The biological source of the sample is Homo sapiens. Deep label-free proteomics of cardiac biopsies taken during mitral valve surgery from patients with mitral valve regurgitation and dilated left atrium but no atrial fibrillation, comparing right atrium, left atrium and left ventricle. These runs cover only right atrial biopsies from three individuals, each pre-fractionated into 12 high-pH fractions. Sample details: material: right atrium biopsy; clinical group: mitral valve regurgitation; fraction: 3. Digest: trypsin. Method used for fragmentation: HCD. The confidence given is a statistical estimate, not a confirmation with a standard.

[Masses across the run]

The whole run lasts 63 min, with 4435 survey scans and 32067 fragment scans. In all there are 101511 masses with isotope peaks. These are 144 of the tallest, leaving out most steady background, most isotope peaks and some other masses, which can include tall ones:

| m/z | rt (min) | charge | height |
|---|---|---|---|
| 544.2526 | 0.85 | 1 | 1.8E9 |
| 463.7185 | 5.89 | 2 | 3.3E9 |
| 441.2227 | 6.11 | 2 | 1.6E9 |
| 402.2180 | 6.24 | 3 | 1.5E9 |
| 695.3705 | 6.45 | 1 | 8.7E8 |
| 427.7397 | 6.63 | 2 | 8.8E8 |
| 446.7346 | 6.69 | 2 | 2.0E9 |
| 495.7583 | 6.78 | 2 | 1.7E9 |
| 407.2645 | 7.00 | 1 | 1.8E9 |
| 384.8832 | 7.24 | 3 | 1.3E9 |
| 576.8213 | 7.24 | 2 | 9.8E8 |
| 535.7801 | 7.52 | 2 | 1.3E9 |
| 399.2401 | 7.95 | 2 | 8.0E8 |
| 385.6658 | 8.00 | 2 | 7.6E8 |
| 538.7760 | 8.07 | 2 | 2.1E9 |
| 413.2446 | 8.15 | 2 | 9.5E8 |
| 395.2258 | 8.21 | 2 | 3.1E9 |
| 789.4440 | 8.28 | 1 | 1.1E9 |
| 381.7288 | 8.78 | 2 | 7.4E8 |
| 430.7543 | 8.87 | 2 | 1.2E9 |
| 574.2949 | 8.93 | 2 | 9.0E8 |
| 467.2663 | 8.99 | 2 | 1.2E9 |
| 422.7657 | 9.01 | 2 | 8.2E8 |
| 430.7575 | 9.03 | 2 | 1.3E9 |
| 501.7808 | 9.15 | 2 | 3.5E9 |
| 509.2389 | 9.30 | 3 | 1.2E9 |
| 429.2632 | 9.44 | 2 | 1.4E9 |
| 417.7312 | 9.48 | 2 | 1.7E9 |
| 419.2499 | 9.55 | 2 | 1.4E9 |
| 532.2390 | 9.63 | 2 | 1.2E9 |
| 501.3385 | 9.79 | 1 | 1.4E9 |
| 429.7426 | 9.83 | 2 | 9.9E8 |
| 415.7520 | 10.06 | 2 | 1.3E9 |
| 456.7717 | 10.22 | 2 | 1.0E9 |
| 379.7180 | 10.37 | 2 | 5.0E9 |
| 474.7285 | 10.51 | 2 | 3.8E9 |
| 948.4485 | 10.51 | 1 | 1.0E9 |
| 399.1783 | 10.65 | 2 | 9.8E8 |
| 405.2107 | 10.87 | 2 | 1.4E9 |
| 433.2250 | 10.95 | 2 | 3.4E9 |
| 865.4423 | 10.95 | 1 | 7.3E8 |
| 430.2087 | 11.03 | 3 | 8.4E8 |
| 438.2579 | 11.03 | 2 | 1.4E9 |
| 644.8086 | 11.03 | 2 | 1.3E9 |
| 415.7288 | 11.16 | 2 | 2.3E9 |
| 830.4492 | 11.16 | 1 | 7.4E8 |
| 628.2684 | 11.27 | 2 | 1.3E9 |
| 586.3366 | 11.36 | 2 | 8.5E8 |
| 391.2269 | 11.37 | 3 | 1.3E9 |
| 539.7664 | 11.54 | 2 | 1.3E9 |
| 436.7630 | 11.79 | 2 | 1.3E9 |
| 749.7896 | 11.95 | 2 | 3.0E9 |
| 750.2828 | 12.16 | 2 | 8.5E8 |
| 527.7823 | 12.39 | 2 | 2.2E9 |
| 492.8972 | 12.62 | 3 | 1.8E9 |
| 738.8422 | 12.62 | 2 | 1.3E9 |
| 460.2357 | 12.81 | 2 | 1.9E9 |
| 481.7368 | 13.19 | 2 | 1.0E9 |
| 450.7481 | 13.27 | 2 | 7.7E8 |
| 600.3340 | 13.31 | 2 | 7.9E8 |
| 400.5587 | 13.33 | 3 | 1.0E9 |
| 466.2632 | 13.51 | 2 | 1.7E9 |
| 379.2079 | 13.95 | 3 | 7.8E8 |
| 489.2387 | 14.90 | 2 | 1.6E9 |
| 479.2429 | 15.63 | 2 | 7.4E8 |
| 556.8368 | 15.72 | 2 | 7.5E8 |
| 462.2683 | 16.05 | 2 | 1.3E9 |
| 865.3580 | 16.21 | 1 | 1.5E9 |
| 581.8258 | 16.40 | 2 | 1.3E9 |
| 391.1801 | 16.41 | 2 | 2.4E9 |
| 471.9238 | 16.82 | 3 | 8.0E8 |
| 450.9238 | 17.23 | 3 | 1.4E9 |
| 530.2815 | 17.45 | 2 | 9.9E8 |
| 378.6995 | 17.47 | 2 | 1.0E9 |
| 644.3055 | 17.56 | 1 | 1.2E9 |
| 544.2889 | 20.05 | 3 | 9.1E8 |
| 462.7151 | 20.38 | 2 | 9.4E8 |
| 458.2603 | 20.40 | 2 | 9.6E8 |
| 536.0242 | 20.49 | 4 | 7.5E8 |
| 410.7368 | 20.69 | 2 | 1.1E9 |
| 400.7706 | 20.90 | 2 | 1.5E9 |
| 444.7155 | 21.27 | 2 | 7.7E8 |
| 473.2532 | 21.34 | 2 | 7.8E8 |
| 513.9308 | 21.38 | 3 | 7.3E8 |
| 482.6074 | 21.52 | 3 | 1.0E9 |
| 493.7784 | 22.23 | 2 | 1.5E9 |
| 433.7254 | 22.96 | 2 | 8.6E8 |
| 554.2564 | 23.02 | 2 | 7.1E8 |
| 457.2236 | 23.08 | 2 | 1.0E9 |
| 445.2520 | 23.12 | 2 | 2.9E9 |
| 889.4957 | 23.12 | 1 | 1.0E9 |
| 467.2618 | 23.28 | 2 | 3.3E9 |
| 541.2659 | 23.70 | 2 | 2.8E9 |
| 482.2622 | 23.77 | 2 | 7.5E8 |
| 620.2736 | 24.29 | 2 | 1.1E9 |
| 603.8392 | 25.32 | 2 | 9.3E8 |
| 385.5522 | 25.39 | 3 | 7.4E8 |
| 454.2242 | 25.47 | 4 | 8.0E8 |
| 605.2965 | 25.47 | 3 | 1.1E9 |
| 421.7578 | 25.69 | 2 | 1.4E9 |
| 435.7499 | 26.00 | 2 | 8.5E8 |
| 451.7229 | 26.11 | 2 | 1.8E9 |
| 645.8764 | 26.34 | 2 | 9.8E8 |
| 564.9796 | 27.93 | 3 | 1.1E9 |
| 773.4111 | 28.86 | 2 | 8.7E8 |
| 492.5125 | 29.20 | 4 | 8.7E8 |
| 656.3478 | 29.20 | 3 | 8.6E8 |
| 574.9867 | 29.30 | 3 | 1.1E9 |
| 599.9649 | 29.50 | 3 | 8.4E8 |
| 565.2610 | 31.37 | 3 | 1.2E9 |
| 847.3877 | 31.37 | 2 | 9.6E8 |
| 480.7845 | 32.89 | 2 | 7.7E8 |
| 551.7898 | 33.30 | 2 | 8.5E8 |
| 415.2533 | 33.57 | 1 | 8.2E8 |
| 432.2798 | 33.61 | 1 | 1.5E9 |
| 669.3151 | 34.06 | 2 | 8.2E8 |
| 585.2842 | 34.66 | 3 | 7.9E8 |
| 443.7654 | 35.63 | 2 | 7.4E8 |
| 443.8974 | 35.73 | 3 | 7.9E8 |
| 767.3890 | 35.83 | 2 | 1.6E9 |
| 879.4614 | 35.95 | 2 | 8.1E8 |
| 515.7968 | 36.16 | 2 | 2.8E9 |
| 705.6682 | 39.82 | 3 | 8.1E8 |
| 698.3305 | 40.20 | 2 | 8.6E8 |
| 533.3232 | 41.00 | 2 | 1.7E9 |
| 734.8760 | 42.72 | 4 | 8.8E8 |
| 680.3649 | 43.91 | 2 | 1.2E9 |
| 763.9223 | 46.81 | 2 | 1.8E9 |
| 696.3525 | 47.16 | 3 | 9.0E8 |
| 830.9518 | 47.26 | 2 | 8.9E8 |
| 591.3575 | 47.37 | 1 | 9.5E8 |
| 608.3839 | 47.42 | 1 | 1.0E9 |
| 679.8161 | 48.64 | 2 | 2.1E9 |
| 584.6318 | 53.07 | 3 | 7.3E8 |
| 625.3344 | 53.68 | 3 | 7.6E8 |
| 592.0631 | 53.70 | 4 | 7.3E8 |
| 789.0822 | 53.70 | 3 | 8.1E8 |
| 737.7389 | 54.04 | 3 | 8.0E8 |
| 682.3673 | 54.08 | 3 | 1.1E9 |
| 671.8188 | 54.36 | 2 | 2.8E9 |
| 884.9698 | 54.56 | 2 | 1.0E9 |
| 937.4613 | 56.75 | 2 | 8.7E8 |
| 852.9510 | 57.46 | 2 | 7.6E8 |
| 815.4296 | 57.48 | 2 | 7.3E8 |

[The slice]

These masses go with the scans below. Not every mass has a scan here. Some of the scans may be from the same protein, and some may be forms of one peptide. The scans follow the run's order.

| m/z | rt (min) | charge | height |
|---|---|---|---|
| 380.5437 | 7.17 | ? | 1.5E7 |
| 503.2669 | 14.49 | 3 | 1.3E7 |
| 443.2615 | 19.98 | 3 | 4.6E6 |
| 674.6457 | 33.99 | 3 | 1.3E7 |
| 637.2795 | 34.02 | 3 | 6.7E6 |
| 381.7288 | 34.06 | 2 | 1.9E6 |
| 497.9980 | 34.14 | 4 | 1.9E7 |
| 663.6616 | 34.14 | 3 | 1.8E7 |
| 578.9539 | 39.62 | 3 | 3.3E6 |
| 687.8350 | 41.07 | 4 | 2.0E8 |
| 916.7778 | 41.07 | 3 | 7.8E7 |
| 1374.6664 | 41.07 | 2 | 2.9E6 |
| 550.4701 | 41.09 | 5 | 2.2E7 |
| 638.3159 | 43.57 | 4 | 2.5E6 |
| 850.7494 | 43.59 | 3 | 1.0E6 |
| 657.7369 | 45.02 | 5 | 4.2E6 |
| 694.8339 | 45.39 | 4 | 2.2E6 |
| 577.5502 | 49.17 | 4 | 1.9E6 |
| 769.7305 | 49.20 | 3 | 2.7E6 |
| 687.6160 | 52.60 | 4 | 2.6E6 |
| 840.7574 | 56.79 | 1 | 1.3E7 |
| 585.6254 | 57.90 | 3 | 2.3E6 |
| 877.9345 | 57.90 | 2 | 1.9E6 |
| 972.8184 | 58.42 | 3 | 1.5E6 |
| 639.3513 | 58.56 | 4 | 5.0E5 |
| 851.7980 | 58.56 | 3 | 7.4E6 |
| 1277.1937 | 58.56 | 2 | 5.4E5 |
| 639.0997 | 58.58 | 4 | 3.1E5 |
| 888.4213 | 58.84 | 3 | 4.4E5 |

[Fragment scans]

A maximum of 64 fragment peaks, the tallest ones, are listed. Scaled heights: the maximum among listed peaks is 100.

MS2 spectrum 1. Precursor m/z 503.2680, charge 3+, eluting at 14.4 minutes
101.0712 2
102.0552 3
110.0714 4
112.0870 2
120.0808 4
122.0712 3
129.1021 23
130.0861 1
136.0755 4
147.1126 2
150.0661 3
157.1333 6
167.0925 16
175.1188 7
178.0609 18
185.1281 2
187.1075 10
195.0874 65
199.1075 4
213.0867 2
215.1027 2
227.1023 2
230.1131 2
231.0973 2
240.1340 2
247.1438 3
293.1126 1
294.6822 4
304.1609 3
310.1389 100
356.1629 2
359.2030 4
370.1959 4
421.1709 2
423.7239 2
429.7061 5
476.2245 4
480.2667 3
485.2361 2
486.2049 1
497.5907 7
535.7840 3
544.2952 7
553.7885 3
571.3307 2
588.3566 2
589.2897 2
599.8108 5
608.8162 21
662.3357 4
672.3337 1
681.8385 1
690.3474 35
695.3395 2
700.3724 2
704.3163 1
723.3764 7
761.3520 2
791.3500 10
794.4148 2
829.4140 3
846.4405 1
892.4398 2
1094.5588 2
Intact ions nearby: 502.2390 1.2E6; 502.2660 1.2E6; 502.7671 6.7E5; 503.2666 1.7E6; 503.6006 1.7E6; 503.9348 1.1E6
Top candidate: KYEQIEEGTVRR [confident]
From: Obscurin-like protein 1 (OBSL1, O75147)
Annotation: 101.0712 is Imm-Q; 102.0552 is Imm-E; 112.0870 is Imm-R-NH3; 136.0755 is Imm-Y; 175.1188 is y1; 294.6822 is y5²⁺; 359.2030 is y6²⁺; 421.1709 is YEQ internal; 423.7239 is y7²⁺; 480.2667 is y8²⁺; 497.5907 is precursor-NH3³⁺; 535.7840 is y9-NH3²⁺; 544.2952 is y9²⁺; 571.3307 is y5-NH3; 588.3566 is y5; 589.2897 is b10²⁺; 599.8108 is y10-H2O²⁺; 608.8162 is y10²⁺; 681.8385 is y11-NH3²⁺; 690.3474 is y11²⁺; 700.3724 is y6-NH3; 829.4140 is y7-NH3; 846.4405 is y7

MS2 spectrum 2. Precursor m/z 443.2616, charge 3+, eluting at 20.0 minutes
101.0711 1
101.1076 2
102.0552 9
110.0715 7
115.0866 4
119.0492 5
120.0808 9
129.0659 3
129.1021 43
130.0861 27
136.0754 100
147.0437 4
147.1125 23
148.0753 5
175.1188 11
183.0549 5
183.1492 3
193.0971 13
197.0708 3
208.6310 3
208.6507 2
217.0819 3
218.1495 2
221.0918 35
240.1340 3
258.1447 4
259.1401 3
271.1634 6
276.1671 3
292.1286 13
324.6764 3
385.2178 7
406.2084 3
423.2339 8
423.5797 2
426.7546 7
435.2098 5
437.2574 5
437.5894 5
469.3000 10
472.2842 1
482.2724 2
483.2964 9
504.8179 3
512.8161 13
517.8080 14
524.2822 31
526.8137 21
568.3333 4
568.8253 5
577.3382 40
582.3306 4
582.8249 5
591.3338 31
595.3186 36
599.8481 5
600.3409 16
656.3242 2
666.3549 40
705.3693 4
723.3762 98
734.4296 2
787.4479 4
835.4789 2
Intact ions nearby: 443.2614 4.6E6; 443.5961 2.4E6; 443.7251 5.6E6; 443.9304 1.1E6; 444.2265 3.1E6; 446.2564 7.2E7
Top candidate: RLN[+0.9840]RPLTLSEK [confident]
From: Aconitate hydratase, mitochondrial (ACO2, Q99798)
Annotation: 101.1076 is Imm-K; 102.0552 is Imm-E; 129.1021 is y1-H2O; 130.0861 is y1-NH3; 147.1125 is y1; 258.1447 is y2-H2O; 271.1634 is b4²⁺; 385.2178 is b3; 426.7546 is b7²⁺; 437.2574 is precursor-H2O³⁺; 437.5894 is precursor-NH3³⁺; 472.2842 is y8²⁺; 482.2724 is LN[+0.9840]RP internal; 483.2964 is b8²⁺; 517.8080 is b9-H2O²⁺; 526.8137 is b9²⁺; 582.3306 is b10-H2O²⁺; 582.8249 is b10-NH3²⁺; 591.3338 is b10²⁺; 734.4296 is b6-NH3; 787.4479 is y7; 835.4789 is b7-NH3

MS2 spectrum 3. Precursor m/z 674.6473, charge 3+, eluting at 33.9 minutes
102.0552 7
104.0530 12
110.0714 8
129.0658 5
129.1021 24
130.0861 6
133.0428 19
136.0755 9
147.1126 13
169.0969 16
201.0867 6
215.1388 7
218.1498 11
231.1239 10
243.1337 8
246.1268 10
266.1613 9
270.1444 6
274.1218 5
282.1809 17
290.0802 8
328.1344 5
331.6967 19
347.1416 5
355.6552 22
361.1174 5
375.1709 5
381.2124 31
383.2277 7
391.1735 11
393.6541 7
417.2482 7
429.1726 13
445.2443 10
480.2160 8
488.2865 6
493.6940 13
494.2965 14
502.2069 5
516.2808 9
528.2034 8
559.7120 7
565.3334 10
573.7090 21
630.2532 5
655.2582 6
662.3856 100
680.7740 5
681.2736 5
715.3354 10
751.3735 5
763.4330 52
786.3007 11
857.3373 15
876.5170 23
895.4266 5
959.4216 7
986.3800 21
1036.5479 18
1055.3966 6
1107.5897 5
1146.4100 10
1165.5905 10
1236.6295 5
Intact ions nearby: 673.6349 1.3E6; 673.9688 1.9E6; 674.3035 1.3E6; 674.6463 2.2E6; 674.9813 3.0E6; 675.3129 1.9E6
Top candidate: KHN[+0.9840]NC[+57.0215]MAEC[+57.0215]LTPAIYAK [tentative]; alternatively KHNN[+0.9840]C[+57.0215]MAEC[+57.0215]LTPAIYAK [tentative]
Localization is not certain.
From: Creatine kinase S-type, mitochondrial (CKMT2, P17540)
Annotation (best match): 102.0552 is Imm-E; 104.0530 is Imm-M; 110.0714 is Imm-H; 129.1021 is y1-H2O; 130.0861 is y1-NH3; 133.0428 is Imm-C(cam); 136.0755 is Imm-Y; 147.1126 is y1; 169.0969 is PA internal; 201.0867 is AE internal; 215.1388 is LT internal; 218.1498 is y2; 246.1268 is C[+57.0215]L-CO internal; 266.1613 is b2; 270.1444 is TPA internal; 274.1218 is C[+57.0215]L internal; 282.1809 is PAI internal; 290.0802 is EC[+57.0215] internal; 328.1344 is b5²⁺; 331.6967 is y6²⁺; 361.1174 is AEC[+57.0215] internal; 375.1709 is C[+57.0215]LT internal; 381.2124 is y3; 383.2277 is LTPA internal; 393.6541 is b6²⁺; 429.1726 is b7²⁺; 445.2443 is PAIY internal; 493.6940 is b8²⁺; 494.2965 is y4; 516.2808 is PAIYA internal; 565.3334 is y5; 573.7090 is b9²⁺; 630.2532 is b10²⁺; 655.2582 is b5; 662.3856 is y6; 680.7740 is b11²⁺; 681.2736 is b11²⁺ iso1; 763.4330 is y7; 786.3007 is b6; 857.3373 is b7; 876.5170 is y8; 986.3800 is b8; 1036.5479 is y9; 1146.4100 is b9; 1165.5905 is y10; 1236.6295 is y11

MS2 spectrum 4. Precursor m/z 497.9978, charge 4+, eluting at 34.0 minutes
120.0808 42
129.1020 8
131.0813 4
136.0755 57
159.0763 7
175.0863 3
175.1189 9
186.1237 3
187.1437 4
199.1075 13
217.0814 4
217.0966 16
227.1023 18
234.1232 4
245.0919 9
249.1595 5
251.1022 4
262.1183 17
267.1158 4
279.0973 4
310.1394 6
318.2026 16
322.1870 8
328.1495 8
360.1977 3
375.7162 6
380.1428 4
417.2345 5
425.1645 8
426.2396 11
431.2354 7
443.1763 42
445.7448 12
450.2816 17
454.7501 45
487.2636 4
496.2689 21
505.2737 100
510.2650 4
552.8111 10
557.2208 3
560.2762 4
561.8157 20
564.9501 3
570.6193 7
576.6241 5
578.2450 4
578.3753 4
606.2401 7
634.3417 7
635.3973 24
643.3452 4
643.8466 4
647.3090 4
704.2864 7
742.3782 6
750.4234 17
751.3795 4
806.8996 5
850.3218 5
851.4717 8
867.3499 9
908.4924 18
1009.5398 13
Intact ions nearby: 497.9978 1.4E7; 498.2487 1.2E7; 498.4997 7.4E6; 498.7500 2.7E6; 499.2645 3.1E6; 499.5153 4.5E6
Top candidate: FNPETDYLTGTDGKKFR [confident]
From: Aconitate hydratase, mitochondrial (ACO2, Q99798)
Annotation: 120.0808 is Imm-F; 131.0813 is TG-CO internal; 136.0755 is Imm-Y; 159.0763 is TG internal; 175.1189 is y1; 186.1237 is GK internal; 199.1075 is PE-CO internal; 217.0814 is TD internal; 227.1023 is PE internal; 234.1232 is a2; 245.0919 is b2-NH3; 251.1022 is DY-CO internal; 262.1183 is b2; 279.0973 is DY internal; 310.1394 is PET-H2O internal; 318.2026 is y5²⁺; 322.1870 is y2; 328.1495 is PET internal; 375.7162 is y6²⁺; 380.1428 is TDY internal; 417.2345 is y7-H2O²⁺; 426.2396 is y7²⁺; 443.1763 is PETD internal; 445.7448 is y8-H2O²⁺; 450.2816 is y3; 454.7501 is y8²⁺; 496.2689 is y9-H2O²⁺; 505.2737 is y9²⁺; 552.8111 is y10-H2O²⁺; 561.8157 is y10²⁺; 576.6241 is y15³⁺; 578.3753 is y4; 606.2401 is PETDY internal; 634.3417 is y11-H2O²⁺; 635.3973 is y5; 643.3452 is y11²⁺; 643.8466 is y11²⁺ iso1; 704.2864 is b6; 742.3782 is y13-H2O²⁺; 750.4234 is y6; 751.3795 is y13²⁺; 806.8996 is y14-H2O²⁺; 850.3218 is b7-NH3; 851.4717 is y7; 867.3499 is b7; 908.4924 is y8; 1009.5398 is y9

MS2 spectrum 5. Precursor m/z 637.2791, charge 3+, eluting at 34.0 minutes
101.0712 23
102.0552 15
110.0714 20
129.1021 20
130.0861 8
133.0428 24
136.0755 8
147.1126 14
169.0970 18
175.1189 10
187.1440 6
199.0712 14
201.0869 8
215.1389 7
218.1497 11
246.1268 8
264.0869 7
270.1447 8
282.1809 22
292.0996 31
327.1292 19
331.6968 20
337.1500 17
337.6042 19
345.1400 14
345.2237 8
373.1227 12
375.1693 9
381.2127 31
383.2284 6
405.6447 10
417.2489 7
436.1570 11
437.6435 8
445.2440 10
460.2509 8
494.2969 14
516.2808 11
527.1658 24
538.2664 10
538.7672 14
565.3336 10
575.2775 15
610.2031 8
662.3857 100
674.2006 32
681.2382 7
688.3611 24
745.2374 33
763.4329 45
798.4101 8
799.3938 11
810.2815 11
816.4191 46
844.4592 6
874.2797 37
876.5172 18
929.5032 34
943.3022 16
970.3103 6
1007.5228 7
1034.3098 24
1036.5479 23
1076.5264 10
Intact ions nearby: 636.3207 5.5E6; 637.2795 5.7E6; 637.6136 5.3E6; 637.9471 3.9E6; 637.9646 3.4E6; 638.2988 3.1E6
Top candidate: HN[+0.9840]NC[+57.0215]M[+15.9949]AEC[+57.0215]LTPAIYAK [leaning]; alternatively HNN[+0.9840]C[+57.0215]M[+15.9949]AEC[+57.0215]LTPAIYAK [doubtful]
Localization is not certain.
From: Creatine kinase S-type, mitochondrial (CKMT2, P17540)
Annotation (best match): 102.0552 is Imm-E; 110.0714 is Imm-H; 129.1021 is y1-H2O; 130.0861 is y1-NH3; 133.0428 is Imm-C(cam); 136.0755 is Imm-Y; 147.1126 is y1; 169.0970 is PA internal; 187.1440 is LT-CO internal; 201.0869 is AE internal; 215.1389 is LT internal; 218.1497 is y2; 264.0869 is b4²⁺; 270.1447 is TPA internal; 282.1809 is PAI internal; 331.6968 is y6²⁺; 337.6042 is b5²⁺; 373.1227 is b6²⁺; 375.1693 is C[+57.0215]LT internal; 381.2127 is y3; 383.2284 is LTPA internal; 437.6435 is b7²⁺; 445.2440 is PAIY internal; 494.2969 is y4; 516.2808 is PAIYA internal; 527.1658 is b4; 565.3336 is y5; 610.2031 is b5-CH4SO; 662.3857 is y6; 674.2006 is b5; 681.2382 is b6-CH4SO; 745.2374 is b6; 763.4329 is y7; 810.2815 is b7-CH4SO; 874.2797 is b7; 876.5172 is y8; 970.3103 is b8-CH4SO; 1034.3098 is b8; 1036.5479 is y9

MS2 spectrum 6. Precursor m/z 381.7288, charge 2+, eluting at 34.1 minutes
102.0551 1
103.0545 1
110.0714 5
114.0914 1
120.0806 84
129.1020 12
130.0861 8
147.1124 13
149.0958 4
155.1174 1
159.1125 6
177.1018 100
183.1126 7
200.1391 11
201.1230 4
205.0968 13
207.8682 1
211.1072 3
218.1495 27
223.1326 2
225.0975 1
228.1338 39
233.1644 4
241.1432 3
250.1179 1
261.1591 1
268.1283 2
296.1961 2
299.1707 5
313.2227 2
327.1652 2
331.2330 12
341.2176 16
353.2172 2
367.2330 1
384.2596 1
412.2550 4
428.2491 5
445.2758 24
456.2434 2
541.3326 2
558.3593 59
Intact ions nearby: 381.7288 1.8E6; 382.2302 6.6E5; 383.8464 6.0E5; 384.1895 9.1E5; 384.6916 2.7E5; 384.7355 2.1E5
Top candidate: GFLNIAK [confident]
From: Serine/threonine-protein kinase TNNI3K (TNNI3K, Q59H18)
Annotation: 120.0806 is Imm-F; 129.1020 is y1-H2O; 130.0861 is y1-NH3; 147.1124 is y1; 177.1018 is a2; 200.1391 is y2-H2O; 201.1230 is y2-NH3; 205.0968 is b2; 218.1495 is y2; 228.1338 is LN internal; 233.1644 is FL-CO internal; 261.1591 is FL internal; 299.1707 is NIA internal; 313.2227 is y3-H2O; 331.2330 is y3; 341.2176 is LNI internal; 353.2172 is y6²⁺; 412.2550 is LNIA internal; 428.2491 is y4-NH3; 445.2758 is y4; 541.3326 is y5-NH3; 558.3593 is y5

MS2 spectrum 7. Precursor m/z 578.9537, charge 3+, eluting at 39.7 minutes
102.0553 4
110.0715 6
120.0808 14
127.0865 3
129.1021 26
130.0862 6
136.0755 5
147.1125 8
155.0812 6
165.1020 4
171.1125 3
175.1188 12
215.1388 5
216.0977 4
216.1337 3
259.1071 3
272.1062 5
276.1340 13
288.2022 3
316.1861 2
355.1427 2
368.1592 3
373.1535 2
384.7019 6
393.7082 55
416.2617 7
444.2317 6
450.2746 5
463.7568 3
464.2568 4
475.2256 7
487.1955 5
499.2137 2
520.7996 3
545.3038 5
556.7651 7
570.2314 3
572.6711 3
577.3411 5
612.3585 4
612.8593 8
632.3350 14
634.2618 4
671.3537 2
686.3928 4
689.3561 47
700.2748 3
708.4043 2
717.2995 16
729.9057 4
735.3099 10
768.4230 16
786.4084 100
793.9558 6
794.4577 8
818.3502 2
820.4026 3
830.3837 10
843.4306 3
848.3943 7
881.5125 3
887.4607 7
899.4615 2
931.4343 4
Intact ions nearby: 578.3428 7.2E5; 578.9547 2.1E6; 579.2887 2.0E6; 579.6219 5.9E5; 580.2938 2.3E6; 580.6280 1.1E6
Top candidate: C[+39.9949]KSQFTITPGSEQIR [leaning]
From: Aconitate hydratase, mitochondrial (ACO2, Q99798), if the peptide is right
Annotation: 102.0553 is Imm-E; 120.0808 is Imm-F; 127.0865 is PG-CO internal; 155.0812 is PG internal; 175.1188 is y1; 215.1388 is TI internal; 216.0977 is SQ internal; 216.1337 is KS internal; 272.1062 is b2; 276.1340 is QF internal; 288.2022 is y2; 316.1861 is TIT internal; 368.1592 is b6²⁺; 384.7019 is y7-H2O²⁺; 393.7082 is y7²⁺; 416.2617 is y3; 444.2317 is y8²⁺; 475.2256 is b8²⁺; 487.1955 is b4; 499.2137 is PGSEQ internal; 545.3038 is y4; 632.3350 is y5; 634.2618 is b5; 689.3561 is y6; 717.2995 is b6-H2O; 735.3099 is b6; 786.4084 is y7; 820.4026 is a7; 830.3837 is b7-H2O; 848.3943 is b7; 887.4607 is y8; 931.4343 is b8-H2O

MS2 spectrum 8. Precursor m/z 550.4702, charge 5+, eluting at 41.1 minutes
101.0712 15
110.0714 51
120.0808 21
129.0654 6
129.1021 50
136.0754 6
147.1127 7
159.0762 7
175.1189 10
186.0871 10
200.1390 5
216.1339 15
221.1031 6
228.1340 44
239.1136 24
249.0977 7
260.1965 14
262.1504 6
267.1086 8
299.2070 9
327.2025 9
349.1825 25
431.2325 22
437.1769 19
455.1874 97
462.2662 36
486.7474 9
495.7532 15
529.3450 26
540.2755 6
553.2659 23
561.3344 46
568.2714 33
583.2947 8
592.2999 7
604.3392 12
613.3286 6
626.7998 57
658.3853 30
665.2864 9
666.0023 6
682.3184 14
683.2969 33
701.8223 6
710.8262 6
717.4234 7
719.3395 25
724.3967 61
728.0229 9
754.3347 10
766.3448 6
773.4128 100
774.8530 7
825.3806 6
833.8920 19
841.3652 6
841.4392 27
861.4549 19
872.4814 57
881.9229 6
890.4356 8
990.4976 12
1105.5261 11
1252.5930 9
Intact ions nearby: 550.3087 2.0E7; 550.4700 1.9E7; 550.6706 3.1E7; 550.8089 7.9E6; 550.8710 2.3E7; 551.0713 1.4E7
Top candidate: HTTDLDASKITQGQFDEHYVLSSR [confident]
From: Creatine kinase S-type, mitochondrial (CKMT2, P17540)
Annotation: 101.0712 is Imm-Q; 110.0714 is Imm-H; 120.0808 is Imm-F; 136.0754 is Imm-Y; 159.0762 is AS internal; 175.1189 is y1; 186.0871 is QG internal; 216.1339 is SK internal; 221.1031 is b2-H2O; 239.1136 is b2; 249.0977 is EH-H2O internal; 262.1504 is y2; 267.1086 is EH internal; 349.1825 is y3; 431.2325 is y7²⁺; 437.1769 is b4-H2O; 455.1874 is b4; 462.2662 is y4; 486.7474 is y8-H2O²⁺; 495.7532 is y8²⁺; 540.2755 is a5; 553.2659 is y9²⁺; 561.3344 is y5; 568.2714 is b5; 583.2947 is b11-H2O²⁺; 592.2999 is b11²⁺; 626.7998 is y10²⁺; 665.2864 is b6-H2O; 682.3184 is y11-NH3²⁺; 683.2969 is b6; 710.8262 is y12-NH3²⁺; 719.3395 is y12²⁺; 724.3967 is y6; 754.3347 is b7; 774.8530 is y13-NH3²⁺; 825.3806 is y14-NH3²⁺; 833.8920 is y14²⁺; 841.3652 is b8; 861.4549 is y7; 881.9229 is y15-NH3²⁺; 890.4356 is y15²⁺; 990.4976 is y8; 1105.5261 is y9; 1252.5930 is y10

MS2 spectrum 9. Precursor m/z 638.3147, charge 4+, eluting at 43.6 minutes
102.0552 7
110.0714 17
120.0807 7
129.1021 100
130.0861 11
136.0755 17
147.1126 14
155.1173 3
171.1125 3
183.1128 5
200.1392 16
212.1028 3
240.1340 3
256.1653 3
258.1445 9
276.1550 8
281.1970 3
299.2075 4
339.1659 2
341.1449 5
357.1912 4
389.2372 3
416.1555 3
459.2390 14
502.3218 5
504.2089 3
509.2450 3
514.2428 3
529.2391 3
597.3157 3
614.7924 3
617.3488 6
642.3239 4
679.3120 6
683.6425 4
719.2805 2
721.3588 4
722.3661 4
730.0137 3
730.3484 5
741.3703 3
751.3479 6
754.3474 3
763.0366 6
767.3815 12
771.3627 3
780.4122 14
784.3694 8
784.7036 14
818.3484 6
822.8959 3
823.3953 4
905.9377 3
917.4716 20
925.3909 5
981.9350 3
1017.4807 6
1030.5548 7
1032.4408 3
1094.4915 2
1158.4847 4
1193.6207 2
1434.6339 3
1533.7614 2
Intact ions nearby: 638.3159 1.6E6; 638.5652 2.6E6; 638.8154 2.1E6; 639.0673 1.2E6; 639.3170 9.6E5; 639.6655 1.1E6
Top candidate: AKVAM[+15.9949]SHFEPNEYIHYDLLEK [confident]
From: Aconitate hydratase, mitochondrial (ACO2, Q99798)
Annotation: 102.0552 is Imm-E; 110.0714 is Imm-H; 120.0807 is Imm-F; 129.1021 is y1-H2O; 130.0861 is y1-NH3; 136.0755 is Imm-Y; 147.1126 is y1; 171.1125 is VA internal; 183.1128 is b2-NH3; 200.1392 is b2; 212.1028 is PN internal; 258.1445 is y2-H2O; 276.1550 is y2; 281.1970 is b3-H2O; 299.2075 is b3; 341.1449 is EPN internal; 389.2372 is y3; 416.1555 is HYD internal; 459.2390 is y7²⁺; 502.3218 is y4; 504.2089 is PNEY internal; 509.2450 is b9²⁺; 529.2391 is IHYD internal; 597.3157 is y9²⁺; 614.7924 is b11²⁺; 617.3488 is y5; 679.3120 is b12²⁺; 683.6425 is b17³⁺; 741.3703 is b7; 751.3479 is y18³⁺; 754.3474 is PNEYIH internal; 767.3815 is y12²⁺; 780.4122 is y6; 784.3694 is y19³⁺; 784.7036 is y19³⁺ iso1; 822.8959 is y13-H2O²⁺; 823.3953 is y13-NH3²⁺; 917.4716 is y7; 1017.4807 is b9; 1030.5548 is y8; 1193.6207 is y9; 1533.7614 is y12

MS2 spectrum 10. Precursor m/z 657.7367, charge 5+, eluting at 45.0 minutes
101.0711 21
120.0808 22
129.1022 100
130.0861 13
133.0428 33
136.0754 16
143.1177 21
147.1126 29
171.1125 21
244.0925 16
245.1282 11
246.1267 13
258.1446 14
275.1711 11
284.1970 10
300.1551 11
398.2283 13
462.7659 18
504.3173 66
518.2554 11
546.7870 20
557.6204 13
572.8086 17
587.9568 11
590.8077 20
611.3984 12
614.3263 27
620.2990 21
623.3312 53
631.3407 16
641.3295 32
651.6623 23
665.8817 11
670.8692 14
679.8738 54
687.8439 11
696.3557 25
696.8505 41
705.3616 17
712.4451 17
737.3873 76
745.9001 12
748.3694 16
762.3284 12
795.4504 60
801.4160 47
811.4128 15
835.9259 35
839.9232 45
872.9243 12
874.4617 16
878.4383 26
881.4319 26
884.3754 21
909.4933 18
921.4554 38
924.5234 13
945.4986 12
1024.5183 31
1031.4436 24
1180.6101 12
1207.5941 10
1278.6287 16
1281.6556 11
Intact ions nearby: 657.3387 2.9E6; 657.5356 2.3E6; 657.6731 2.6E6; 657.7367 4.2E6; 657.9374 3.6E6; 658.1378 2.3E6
Top candidate: LRNKVTPN[+0.9840]GYTLDQC[+57.0215]IQTGVDNPGHPFIK selected as M+1 [fairly confident]
From: Creatine kinase S-type, mitochondrial (CKMT2, P17540)
Annotation: 101.0711 is Imm-Q; 120.0808 is Imm-F; 129.1022 is y1-H2O; 130.0861 is y1-NH3; 133.0428 is Imm-C(cam); 136.0754 is Imm-Y; 147.1126 is y1; 244.0925 is DQ internal; 245.1282 is PF internal; 258.1446 is TGV internal; 398.2283 is y7²⁺; 462.7659 is b8²⁺; 504.3173 is y4; 572.8086 is b10²⁺; 587.9568 is b15³⁺; 590.8077 is y11²⁺; 611.3984 is b5; 614.3263 is b11-H2O²⁺; 623.3312 is b11²⁺; 641.3295 is y12²⁺; 670.8692 is b12-H2O²⁺; 679.8738 is b12²⁺; 696.3557 is y13-H2O²⁺; 696.8505 is y13-NH3²⁺; 705.3616 is y13²⁺; 712.4451 is b6; 737.3873 is b13²⁺; 795.4504 is y7; 801.4160 is b14²⁺; 872.9243 is b15-NH3²⁺; 881.4319 is b15²⁺; 909.4933 is y8; 924.5234 is b8; 1024.5183 is y9; 1180.6101 is y11; 1281.6556 is y12

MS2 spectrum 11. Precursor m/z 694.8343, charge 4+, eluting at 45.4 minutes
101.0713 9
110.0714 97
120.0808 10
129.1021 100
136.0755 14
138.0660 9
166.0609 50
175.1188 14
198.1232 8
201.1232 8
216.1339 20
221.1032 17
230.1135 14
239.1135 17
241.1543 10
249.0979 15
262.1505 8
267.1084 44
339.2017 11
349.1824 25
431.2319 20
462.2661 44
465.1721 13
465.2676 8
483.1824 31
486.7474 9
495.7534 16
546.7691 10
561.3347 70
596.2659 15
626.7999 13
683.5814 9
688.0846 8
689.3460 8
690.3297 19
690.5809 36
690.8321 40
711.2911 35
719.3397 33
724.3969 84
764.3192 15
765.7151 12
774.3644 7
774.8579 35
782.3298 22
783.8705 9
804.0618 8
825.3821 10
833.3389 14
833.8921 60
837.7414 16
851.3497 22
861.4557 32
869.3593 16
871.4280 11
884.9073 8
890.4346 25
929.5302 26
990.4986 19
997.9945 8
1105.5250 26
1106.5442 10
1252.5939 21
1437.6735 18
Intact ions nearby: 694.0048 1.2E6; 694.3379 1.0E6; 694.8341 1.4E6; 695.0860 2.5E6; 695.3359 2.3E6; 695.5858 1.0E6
Compared with scan 8, the neutral mass is about 27.99 Da heavier. Recurring here: that scan's y8, y8²⁺, y9, y10, y10²⁺, y12²⁺, y14²⁺ and y15²⁺. Shifted by that mass: scan 8's b2 to 267.1084, b4 to 483.1824, b5 to 596.2659, b6 to 711.2911, b7 to 782.3298.
Top candidate: [+27.9949]-HTTDLDASKITQGQFDEHYVLSSR [leaning]; alternatively HT[+27.9949]TDLDASKITQGQFDEHYVLSSR [doubtful]; alternatively HTT[+27.9949]DLDASKITQGQFDEHYVLSSR [doubtful]
Localization is not certain.
From: Creatine kinase S-type, mitochondrial (CKMT2, P17540)
Annotation (best match): 101.0713 is Imm-Q; 110.0714 is Imm-H; 120.0808 is Imm-F; 136.0755 is Imm-Y; 138.0660 is a1; 166.0609 is b1; 175.1188 is y1; 198.1232 is SK-H2O internal; 201.1232 is LS internal; 216.1339 is SK internal; 230.1135 is TQ internal; 239.1135 is a2; 249.0979 is b2-H2O; 262.1505 is y2; 267.1084 is b2; 349.1824 is y3; 431.2319 is y7²⁺; 462.2661 is y4; 465.1721 is b4-H2O; 483.1824 is b4; 486.7474 is y8-H2O²⁺; 495.7534 is y8²⁺; 546.7691 is b10-H2O²⁺; 561.3347 is y5; 596.2659 is b5; 626.7999 is y10²⁺; 689.3460 is y18³⁺; 690.3297 is precursor-H2O⁴⁺; 690.5809 is precursor-NH3⁴⁺; 690.8321 is y11²⁺; 711.2911 is b6; 719.3397 is y12²⁺; 724.3969 is y6; 764.3192 is b7-H2O; 774.3644 is y13-H2O²⁺; 774.8579 is y13-NH3²⁺; 782.3298 is b7; 825.3821 is y14-NH3²⁺; 833.8921 is y14²⁺; 851.3497 is b8-H2O; 861.4557 is y7; 869.3593 is b8; 884.9073 is b16-H2O²⁺; 890.4346 is y15²⁺; 990.4986 is y8; 997.9945 is y17²⁺; 1105.5250 is y9; 1252.5939 is y10; 1437.6735 is y12

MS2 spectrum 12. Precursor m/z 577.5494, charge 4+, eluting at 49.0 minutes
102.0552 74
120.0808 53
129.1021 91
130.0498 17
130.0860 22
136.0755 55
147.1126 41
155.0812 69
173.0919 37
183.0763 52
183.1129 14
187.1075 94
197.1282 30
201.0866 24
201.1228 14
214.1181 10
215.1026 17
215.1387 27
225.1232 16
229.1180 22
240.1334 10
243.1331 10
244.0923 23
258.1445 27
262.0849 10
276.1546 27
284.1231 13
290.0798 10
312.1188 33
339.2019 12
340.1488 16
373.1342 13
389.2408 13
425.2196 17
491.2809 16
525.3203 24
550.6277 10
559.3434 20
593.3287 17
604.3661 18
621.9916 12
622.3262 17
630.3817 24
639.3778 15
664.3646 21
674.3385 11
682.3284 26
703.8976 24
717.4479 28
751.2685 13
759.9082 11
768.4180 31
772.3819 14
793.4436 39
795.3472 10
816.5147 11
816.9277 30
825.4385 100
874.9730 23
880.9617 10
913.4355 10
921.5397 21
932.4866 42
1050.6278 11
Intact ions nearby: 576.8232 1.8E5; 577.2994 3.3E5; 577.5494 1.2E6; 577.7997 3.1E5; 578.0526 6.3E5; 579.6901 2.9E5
Top candidate: EAELDVNEELDKKYAGLLEK selected as M+1 [confident]
From: Platelet-activating factor acetylhydrolase IB subunit beta (PAFAH1B1, P43034)
Annotation: 102.0552 is a1; 129.1021 is y1-H2O; 130.0860 is y1-NH3; 136.0755 is Imm-Y; 147.1126 is y1; 173.0919 is a2; 183.0763 is b2-H2O; 187.1075 is DV-CO internal; 201.0866 is b2; 201.1228 is LD-CO internal; 214.1181 is VN internal; 215.1026 is DV internal; 215.1387 is EL-CO internal; 225.1232 is EL-H2O internal; 229.1180 is LD internal; 243.1331 is EL internal; 244.0923 is NE internal; 258.1445 is y2-H2O; 276.1546 is y2; 312.1188 is b3-H2O; 373.1342 is NEE internal; 389.2408 is y3; 525.3203 is y9²⁺; 550.6277 is y14³⁺; 559.3434 is y5; 621.9916 is y16³⁺; 622.3262 is y16³⁺ iso1; 630.3817 is y6; 639.3778 is y11²⁺; 703.8976 is y12²⁺; 759.9082 is y13-NH3²⁺; 768.4180 is y13²⁺; 793.4436 is y7; 816.9277 is y14-NH3²⁺; 825.4385 is y14²⁺; 874.9730 is y15²⁺; 921.5397 is y8; 932.4866 is y16²⁺

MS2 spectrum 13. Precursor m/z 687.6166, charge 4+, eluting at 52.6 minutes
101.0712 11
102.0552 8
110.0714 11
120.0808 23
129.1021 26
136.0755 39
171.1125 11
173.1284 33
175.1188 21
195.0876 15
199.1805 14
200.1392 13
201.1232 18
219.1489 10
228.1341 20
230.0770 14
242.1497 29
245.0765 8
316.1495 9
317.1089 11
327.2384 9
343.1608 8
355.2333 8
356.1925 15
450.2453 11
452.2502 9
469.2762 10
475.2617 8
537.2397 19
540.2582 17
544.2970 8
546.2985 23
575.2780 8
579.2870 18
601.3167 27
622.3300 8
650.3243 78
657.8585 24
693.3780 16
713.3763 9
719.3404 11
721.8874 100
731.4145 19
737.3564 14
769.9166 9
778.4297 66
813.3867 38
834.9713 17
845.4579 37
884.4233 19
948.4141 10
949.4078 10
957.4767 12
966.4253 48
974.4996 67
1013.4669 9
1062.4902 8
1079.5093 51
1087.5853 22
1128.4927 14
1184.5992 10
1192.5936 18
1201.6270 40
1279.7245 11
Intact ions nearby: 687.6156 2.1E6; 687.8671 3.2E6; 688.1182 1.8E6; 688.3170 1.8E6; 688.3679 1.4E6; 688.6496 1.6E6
Top candidate: GHLDNISN[+0.9840]NLLIGAINIENGKANSVR [tentative]; alternatively GHLDNISNN[+0.9840]LLIGAINIENGKANSVR [tentative]
Localization is not certain.
From: Aconitate hydratase, mitochondrial (ACO2, Q99798)
Annotation (best match): 102.0552 is Imm-E; 110.0714 is Imm-H; 171.1125 is IG internal; 173.1284 is IS-CO internal; 175.1188 is y1; 195.0876 is b2; 200.1392 is KA internal; 201.1232 is IS internal; 228.1341 is NI internal; 230.0770 is DN internal; 242.1497 is IGA internal; 316.1495 is ISN[+0.9840] internal; 317.1089 is SN[+0.9840]N internal; 343.1608 is LDN internal; 355.2333 is LIGA internal; 356.1925 is GAIN internal; 475.2617 is y4; 537.2397 is b5; 540.2582 is b10²⁺; 544.2970 is y10²⁺; 546.2985 is y5; 601.3167 is y11²⁺; 622.3300 is a6; 650.3243 is b6; 657.8585 is y12²⁺; 693.3780 is y13²⁺; 713.3763 is y14-NH3²⁺; 719.3404 is b7-H2O; 721.8874 is y14²⁺; 731.4145 is y7; 737.3564 is b7; 769.9166 is y15-NH3²⁺; 778.4297 is y15²⁺; 834.9713 is y16²⁺; 845.4579 is y8; 948.4141 is b9-H2O; 949.4078 is b9-NH3; 957.4767 is y9-NH3; 966.4253 is b9; 974.4996 is y9; 1062.4902 is b10-NH3; 1079.5093 is b10; 1087.5853 is y10; 1184.5992 is y11-NH3; 1192.5936 is b11; 1201.6270 is y11

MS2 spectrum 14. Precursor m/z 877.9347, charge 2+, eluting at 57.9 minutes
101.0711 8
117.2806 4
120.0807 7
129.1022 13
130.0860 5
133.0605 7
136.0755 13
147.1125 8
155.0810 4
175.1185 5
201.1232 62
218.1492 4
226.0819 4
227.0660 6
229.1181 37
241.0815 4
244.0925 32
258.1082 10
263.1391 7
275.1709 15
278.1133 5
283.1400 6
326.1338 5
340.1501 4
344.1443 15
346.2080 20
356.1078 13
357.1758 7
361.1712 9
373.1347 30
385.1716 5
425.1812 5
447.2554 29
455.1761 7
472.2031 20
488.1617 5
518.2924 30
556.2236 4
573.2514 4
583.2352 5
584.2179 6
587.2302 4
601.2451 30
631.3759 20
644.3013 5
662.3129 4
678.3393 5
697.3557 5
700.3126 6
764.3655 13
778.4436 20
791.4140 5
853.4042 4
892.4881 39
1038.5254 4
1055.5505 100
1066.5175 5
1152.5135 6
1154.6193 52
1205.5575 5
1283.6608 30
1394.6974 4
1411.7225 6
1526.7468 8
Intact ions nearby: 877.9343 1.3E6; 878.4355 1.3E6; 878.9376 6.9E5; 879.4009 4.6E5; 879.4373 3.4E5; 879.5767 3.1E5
Top candidate: DIN[+0.9840]QEVYNFLATAGAK [confident]
From: Aconitate hydratase, mitochondrial (ACO2, Q99798)
Annotation: 101.0711 is Imm-Q; 120.0807 is Imm-F; 129.1022 is y1-H2O; 130.0860 is y1-NH3; 136.0755 is Imm-Y; 147.1125 is y1; 201.1232 is a2; 218.1492 is y2; 229.1181 is b2; 244.0925 is N[+0.9840]Q internal; 258.1082 is QE internal; 263.1391 is VY internal; 275.1709 is y3; 278.1133 is YN internal; 326.1338 is b3-H2O; 344.1443 is b3; 346.2080 is y4; 357.1758 is IN[+0.9840]Q internal; 373.1347 is N[+0.9840]QE internal; 425.1812 is YNF internal; 447.2554 is y5; 455.1761 is b4-NH3; 472.2031 is b4; 518.2924 is y6; 573.2514 is a5; 583.2352 is b5-H2O; 584.2179 is b5-NH3; 601.2451 is b5; 631.3759 is y7; 697.3557 is y13-H2O²⁺; 700.3126 is b6; 778.4436 is y8; 892.4881 is y9; 1038.5254 is y10-NH3; 1055.5505 is y10; 1154.6193 is y11; 1283.6608 is y12; 1394.6974 is y13-NH3; 1411.7225 is y13; 1526.7468 is y14

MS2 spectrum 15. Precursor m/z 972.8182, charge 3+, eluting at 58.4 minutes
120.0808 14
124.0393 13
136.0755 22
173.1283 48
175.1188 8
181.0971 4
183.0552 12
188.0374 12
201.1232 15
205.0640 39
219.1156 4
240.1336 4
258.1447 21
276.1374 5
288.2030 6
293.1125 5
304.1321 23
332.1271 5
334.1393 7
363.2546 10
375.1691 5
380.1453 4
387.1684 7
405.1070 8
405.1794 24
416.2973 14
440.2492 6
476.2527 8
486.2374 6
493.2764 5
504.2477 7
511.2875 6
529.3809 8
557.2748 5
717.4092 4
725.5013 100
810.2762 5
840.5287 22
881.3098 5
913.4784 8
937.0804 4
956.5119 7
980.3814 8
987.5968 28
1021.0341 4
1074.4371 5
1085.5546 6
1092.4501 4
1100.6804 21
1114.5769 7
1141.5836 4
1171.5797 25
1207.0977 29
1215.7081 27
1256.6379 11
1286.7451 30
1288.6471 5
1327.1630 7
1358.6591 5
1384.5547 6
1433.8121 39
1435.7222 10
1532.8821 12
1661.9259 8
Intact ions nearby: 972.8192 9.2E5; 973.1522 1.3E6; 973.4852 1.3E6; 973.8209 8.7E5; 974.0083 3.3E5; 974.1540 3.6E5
Top candidate: TVGM[+15.9949]VAGDEESYEVFADLFDPVIKLR [confident]
From: Creatine kinase S-type, mitochondrial (CKMT2, P17540)
Annotation: 120.0808 is Imm-F; 136.0755 is Imm-Y; 173.1283 is a2; 175.1188 is y1; 201.1232 is b2; 205.0640 is GM[+15.9949] internal; 240.1336 is b3-H2O; 258.1447 is b3; 288.2030 is y2; 293.1125 is YE internal; 304.1321 is VGM[+15.9949] internal; 334.1393 is FAD internal; 363.2546 is y6²⁺; 375.1691 is GM[+15.9949]VA internal; 380.1453 is ESY internal; 387.1684 is b4-H2O; 405.1794 is b4; 416.2973 is y3; 440.2492 is b5-CH4SO; 476.2527 is a5; 486.2374 is b5-H2O; 504.2477 is b5; 529.3809 is y4; 557.2748 is b6-H2O; 717.4092 is y12²⁺; 725.5013 is y6; 840.5287 is y7; 956.5119 is y16²⁺; 987.5968 is y8; 1021.0341 is y17²⁺; 1074.4371 is b11-H2O; 1085.5546 is y18²⁺; 1092.4501 is b11; 1100.6804 is y9; 1171.5797 is y20²⁺; 1207.0977 is y21²⁺; 1215.7081 is y10; 1256.6379 is y22²⁺; 1286.7451 is y11; 1358.6591 is y24²⁺; 1384.5547 is b13; 1433.8121 is y12; 1532.8821 is y13; 1661.9259 is y14
Apparently also in the isolation window: VNPTVFFDIAVDGEPLGR [z=2] - 511.2875 is b5; 913.4784 is y9; 1141.5836 is y11; 1288.6471 is y12; 1435.7222 is y13

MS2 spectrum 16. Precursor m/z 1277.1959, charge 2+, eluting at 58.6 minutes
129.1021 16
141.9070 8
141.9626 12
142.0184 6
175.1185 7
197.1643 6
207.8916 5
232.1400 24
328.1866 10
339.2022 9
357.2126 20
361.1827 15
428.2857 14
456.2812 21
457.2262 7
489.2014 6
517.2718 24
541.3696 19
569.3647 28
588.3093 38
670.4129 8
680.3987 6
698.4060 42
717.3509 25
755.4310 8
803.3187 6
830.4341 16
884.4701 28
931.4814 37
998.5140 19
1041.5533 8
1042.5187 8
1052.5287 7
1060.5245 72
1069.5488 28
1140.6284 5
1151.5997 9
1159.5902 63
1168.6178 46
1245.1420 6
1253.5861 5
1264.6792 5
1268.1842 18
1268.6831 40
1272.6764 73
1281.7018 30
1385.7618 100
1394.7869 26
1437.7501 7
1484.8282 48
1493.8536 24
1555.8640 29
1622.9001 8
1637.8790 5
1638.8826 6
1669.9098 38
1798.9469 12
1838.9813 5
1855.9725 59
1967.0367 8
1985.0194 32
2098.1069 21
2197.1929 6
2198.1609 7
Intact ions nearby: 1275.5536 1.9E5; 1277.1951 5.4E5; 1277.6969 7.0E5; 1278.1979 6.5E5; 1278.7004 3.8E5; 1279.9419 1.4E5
Top candidate: KLDVLEGENAVLLVETLEAGVEGR [confident]
From: Obscurin-like protein 1 (OBSL1, O75147)
Annotation: 175.1185 is y1; 232.1400 is y2; 328.1866 is LDV internal; 339.2022 is b3-H2O; 357.2126 is b3; 361.1827 is y3; 428.2857 is a4; 456.2812 is b4; 457.2262 is DVLE internal; 517.2718 is y5; 541.3696 is a5; 569.3647 is b5; 588.3093 is y6; 670.4129 is a6; 680.3987 is b6-H2O; 698.4060 is b6; 717.3509 is y7; 755.4310 is b7; 830.4341 is y8; 884.4701 is b8; 931.4814 is y9; 998.5140 is b9; 1041.5533 is a10; 1042.5187 is y10-H2O; 1052.5287 is b10-NH3; 1060.5245 is y10; 1069.5488 is b10; 1140.6284 is a11; 1151.5997 is b11-NH3; 1159.5902 is y11; 1168.6178 is b11; 1264.6792 is b12-NH3; 1268.1842 is precursor-H2O²⁺; 1268.6831 is precursor-NH3²⁺; 1272.6764 is y12; 1281.7018 is b12; 1385.7618 is y13; 1394.7869 is b13; 1484.8282 is y14; 1493.8536 is b14; 1555.8640 is y15; 1622.9001 is b15; 1669.9098 is y16; 1798.9469 is y17; 1855.9725 is y18; 1985.0194 is y19; 2098.1069 is y20

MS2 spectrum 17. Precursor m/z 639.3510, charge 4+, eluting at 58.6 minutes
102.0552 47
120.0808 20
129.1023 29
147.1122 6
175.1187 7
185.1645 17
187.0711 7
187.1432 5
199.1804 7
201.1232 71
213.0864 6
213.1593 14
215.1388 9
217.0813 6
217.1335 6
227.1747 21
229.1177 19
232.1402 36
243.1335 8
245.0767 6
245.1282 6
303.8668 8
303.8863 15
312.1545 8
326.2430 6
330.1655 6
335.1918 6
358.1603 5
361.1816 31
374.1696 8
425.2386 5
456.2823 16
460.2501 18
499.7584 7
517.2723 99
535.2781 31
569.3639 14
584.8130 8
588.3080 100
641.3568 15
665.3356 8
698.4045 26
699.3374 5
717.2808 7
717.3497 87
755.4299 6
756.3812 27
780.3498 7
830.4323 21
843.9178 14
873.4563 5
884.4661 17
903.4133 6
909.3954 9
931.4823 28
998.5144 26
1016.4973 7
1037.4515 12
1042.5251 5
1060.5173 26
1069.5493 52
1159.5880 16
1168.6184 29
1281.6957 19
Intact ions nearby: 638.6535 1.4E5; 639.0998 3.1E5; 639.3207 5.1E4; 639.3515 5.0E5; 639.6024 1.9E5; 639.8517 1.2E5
Top candidate: KLDVLEGENAVLLVETLEAGVEGR selected as M+1 [confident]
From: Obscurin-like protein 1 (OBSL1, O75147)
Annotation: 102.0552 is Imm-E; 175.1187 is y1; 185.1645 is VL-CO internal; 187.0711 is EG internal; 187.1432 is TL-CO internal; 199.1804 is LL-CO internal; 201.1232 is LD-CO internal; 213.1593 is VL internal; 215.1388 is TL internal; 227.1747 is LL internal; 229.1177 is LD internal; 232.1402 is y2; 243.1335 is LE internal; 312.1545 is VET-H2O internal; 326.2430 is VLL internal; 330.1655 is VET internal; 361.1816 is y3; 456.2823 is b4; 460.2501 is y4; 499.7584 is b9²⁺; 517.2723 is y5; 535.2781 is b10²⁺; 569.3639 is b5; 584.8130 is b11²⁺; 588.3080 is y6; 641.3568 is b12²⁺; 698.4045 is b6; 699.3374 is y7-H2O; 717.3497 is y7; 755.4299 is b7; 830.4323 is y8; 884.4661 is b8; 931.4823 is y9; 998.5144 is b9; 1042.5251 is y10-H2O; 1060.5173 is y10; 1069.5493 is b10; 1159.5880 is y11; 1168.6184 is b11; 1281.6957 is b12

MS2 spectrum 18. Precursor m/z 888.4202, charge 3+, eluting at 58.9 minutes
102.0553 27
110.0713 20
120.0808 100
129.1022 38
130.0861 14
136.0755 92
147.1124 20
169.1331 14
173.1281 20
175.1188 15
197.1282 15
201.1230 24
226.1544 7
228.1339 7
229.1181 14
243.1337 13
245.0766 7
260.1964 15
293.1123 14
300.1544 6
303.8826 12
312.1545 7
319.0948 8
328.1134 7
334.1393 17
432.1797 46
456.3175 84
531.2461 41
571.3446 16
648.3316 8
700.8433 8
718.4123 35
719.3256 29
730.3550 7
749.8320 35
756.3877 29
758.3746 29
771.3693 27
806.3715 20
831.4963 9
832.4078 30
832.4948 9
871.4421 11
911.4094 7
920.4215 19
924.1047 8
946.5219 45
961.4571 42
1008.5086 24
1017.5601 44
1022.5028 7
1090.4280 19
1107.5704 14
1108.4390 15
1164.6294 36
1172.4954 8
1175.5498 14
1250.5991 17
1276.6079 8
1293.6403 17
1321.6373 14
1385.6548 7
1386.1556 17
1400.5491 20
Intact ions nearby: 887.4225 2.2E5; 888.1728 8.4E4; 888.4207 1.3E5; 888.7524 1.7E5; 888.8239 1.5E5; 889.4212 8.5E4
Top candidate: TVGM[+31.9898]VAGDEESYEVFADLFDPVIK [leaning]
From: Creatine kinase S-type, mitochondrial (CKMT2, P17540), if the peptide is right
Annotation: 102.0553 is Imm-E; 120.0808 is Imm-F; 129.1022 is y1-H2O; 130.0861 is y1-NH3; 136.0755 is Imm-Y; 147.1124 is y1; 169.1331 is PV-CO internal; 173.1281 is a2; 197.1282 is PV internal; 201.1230 is b2; 228.1339 is VAG internal; 229.1181 is EV internal; 245.0766 is DE internal; 260.1964 is y2; 293.1123 is YE internal; 300.1544 is ADL internal; 312.1545 is DPV internal; 334.1393 is FAD internal; 456.3175 is y4; 571.3446 is y5; 718.4123 is y6; 831.4963 is y7; 946.5219 is y8; 1017.5601 is y9; 1090.4280 is b11-H2O; 1108.4390 is b11; 1164.6294 is y10; 1400.5491 is b13

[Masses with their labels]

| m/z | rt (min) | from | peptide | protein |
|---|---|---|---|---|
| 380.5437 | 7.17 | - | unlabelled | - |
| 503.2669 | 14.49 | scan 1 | KYEQIEEGTVRR | OBSL1 |
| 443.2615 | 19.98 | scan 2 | RLN[+0.9840]RPLTLSEK | ACO2 |
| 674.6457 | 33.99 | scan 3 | KHN[+0.9840]NC[+57.0215]MAEC[+57.0215]LTPAIYAK (site uncertain) | CKMT2 |
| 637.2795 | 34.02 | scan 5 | HN[+0.9840]NC[+57.0215]M[+15.9949]AEC[+57.0215]LTPAIYAK (site uncertain) | CKMT2 |
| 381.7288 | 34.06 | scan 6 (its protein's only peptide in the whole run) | GFLNIAK | TNNI3K (rests on one peptide) |
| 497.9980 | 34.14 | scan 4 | FNPETDYLTGTDGKKFR | ACO2 |
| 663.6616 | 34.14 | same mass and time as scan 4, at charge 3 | FNPETDYLTGTDGKKFR | ACO2 |
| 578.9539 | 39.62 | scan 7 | C[+39.9949]KSQFTITPGSEQIR (uncertain) | ACO2, if the peptide is right |
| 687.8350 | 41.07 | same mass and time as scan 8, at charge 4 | HTTDLDASKITQGQFDEHYVLSSR | CKMT2 |
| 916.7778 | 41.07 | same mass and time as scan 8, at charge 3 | HTTDLDASKITQGQFDEHYVLSSR | CKMT2 |
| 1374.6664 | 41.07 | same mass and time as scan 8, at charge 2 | HTTDLDASKITQGQFDEHYVLSSR | CKMT2 |
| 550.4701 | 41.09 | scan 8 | HTTDLDASKITQGQFDEHYVLSSR | CKMT2 |
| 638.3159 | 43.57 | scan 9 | AKVAM[+15.9949]SHFEPNEYIHYDLLEK | ACO2 |
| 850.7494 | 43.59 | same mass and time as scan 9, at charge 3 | AKVAM[+15.9949]SHFEPNEYIHYDLLEK | ACO2 |
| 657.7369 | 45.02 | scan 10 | LRNKVTPN[+0.9840]GYTLDQC[+57.0215]IQTGVDNPGHPFIK selected as M+1 | CKMT2 |
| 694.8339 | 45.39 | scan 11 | [+27.9949]-HTTDLDASKITQGQFDEHYVLSSR (site uncertain) | CKMT2 |
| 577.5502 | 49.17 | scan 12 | EAELDVNEELDKKYAGLLEK selected as M+1 | PAFAH1B1 |
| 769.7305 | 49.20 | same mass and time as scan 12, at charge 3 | EAELDVNEELDKKYAGLLEK selected as M+1 | PAFAH1B1 |
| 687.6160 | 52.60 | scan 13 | GHLDNISN[+0.9840]NLLIGAINIENGKANSVR (site uncertain) | ACO2 |
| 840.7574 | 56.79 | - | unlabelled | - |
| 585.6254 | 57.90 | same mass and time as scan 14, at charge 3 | DIN[+0.9840]QEVYNFLATAGAK | ACO2 |
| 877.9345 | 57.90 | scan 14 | DIN[+0.9840]QEVYNFLATAGAK | ACO2 |
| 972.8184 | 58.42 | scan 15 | TVGM[+15.9949]VAGDEESYEVFADLFDPVIKLR | CKMT2 |
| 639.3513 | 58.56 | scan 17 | KLDVLEGENAVLLVETLEAGVEGR selected as M+1 | OBSL1 |
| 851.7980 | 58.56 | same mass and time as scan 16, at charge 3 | KLDVLEGENAVLLVETLEAGVEGR | OBSL1 |
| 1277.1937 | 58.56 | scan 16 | KLDVLEGENAVLLVETLEAGVEGR | OBSL1 |
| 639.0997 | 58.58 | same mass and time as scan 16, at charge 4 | KLDVLEGENAVLLVETLEAGVEGR | OBSL1 |
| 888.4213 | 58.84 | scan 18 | TVGM[+31.9898]VAGDEESYEVFADLFDPVIK (uncertain) | CKMT2, if the peptide is right |

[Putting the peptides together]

- Scans 1, 16 and 17: 2 peptides of Obscurin-like protein 1 (OBSL1, O75147). These scans cover residues 385-396 and 437-460 of its 1896 residues.
- Scans 2, 4, 9, 13 and 14: 5 peptides of Aconitate hydratase, mitochondrial (ACO2, Q99798). These scans cover residues 30-50, 58-68, 145-160, 507-523 and 608-633 of its 780 residues. Scan 7 may belong here too.
- Scans 3, 5, 8, 10, 11 and 15: 5 peptides of Creatine kinase S-type, mitochondrial (CKMT2, P17540). These scans cover residues 59-130 and 141-164 of its 419 residues. Scan 18 may belong here too.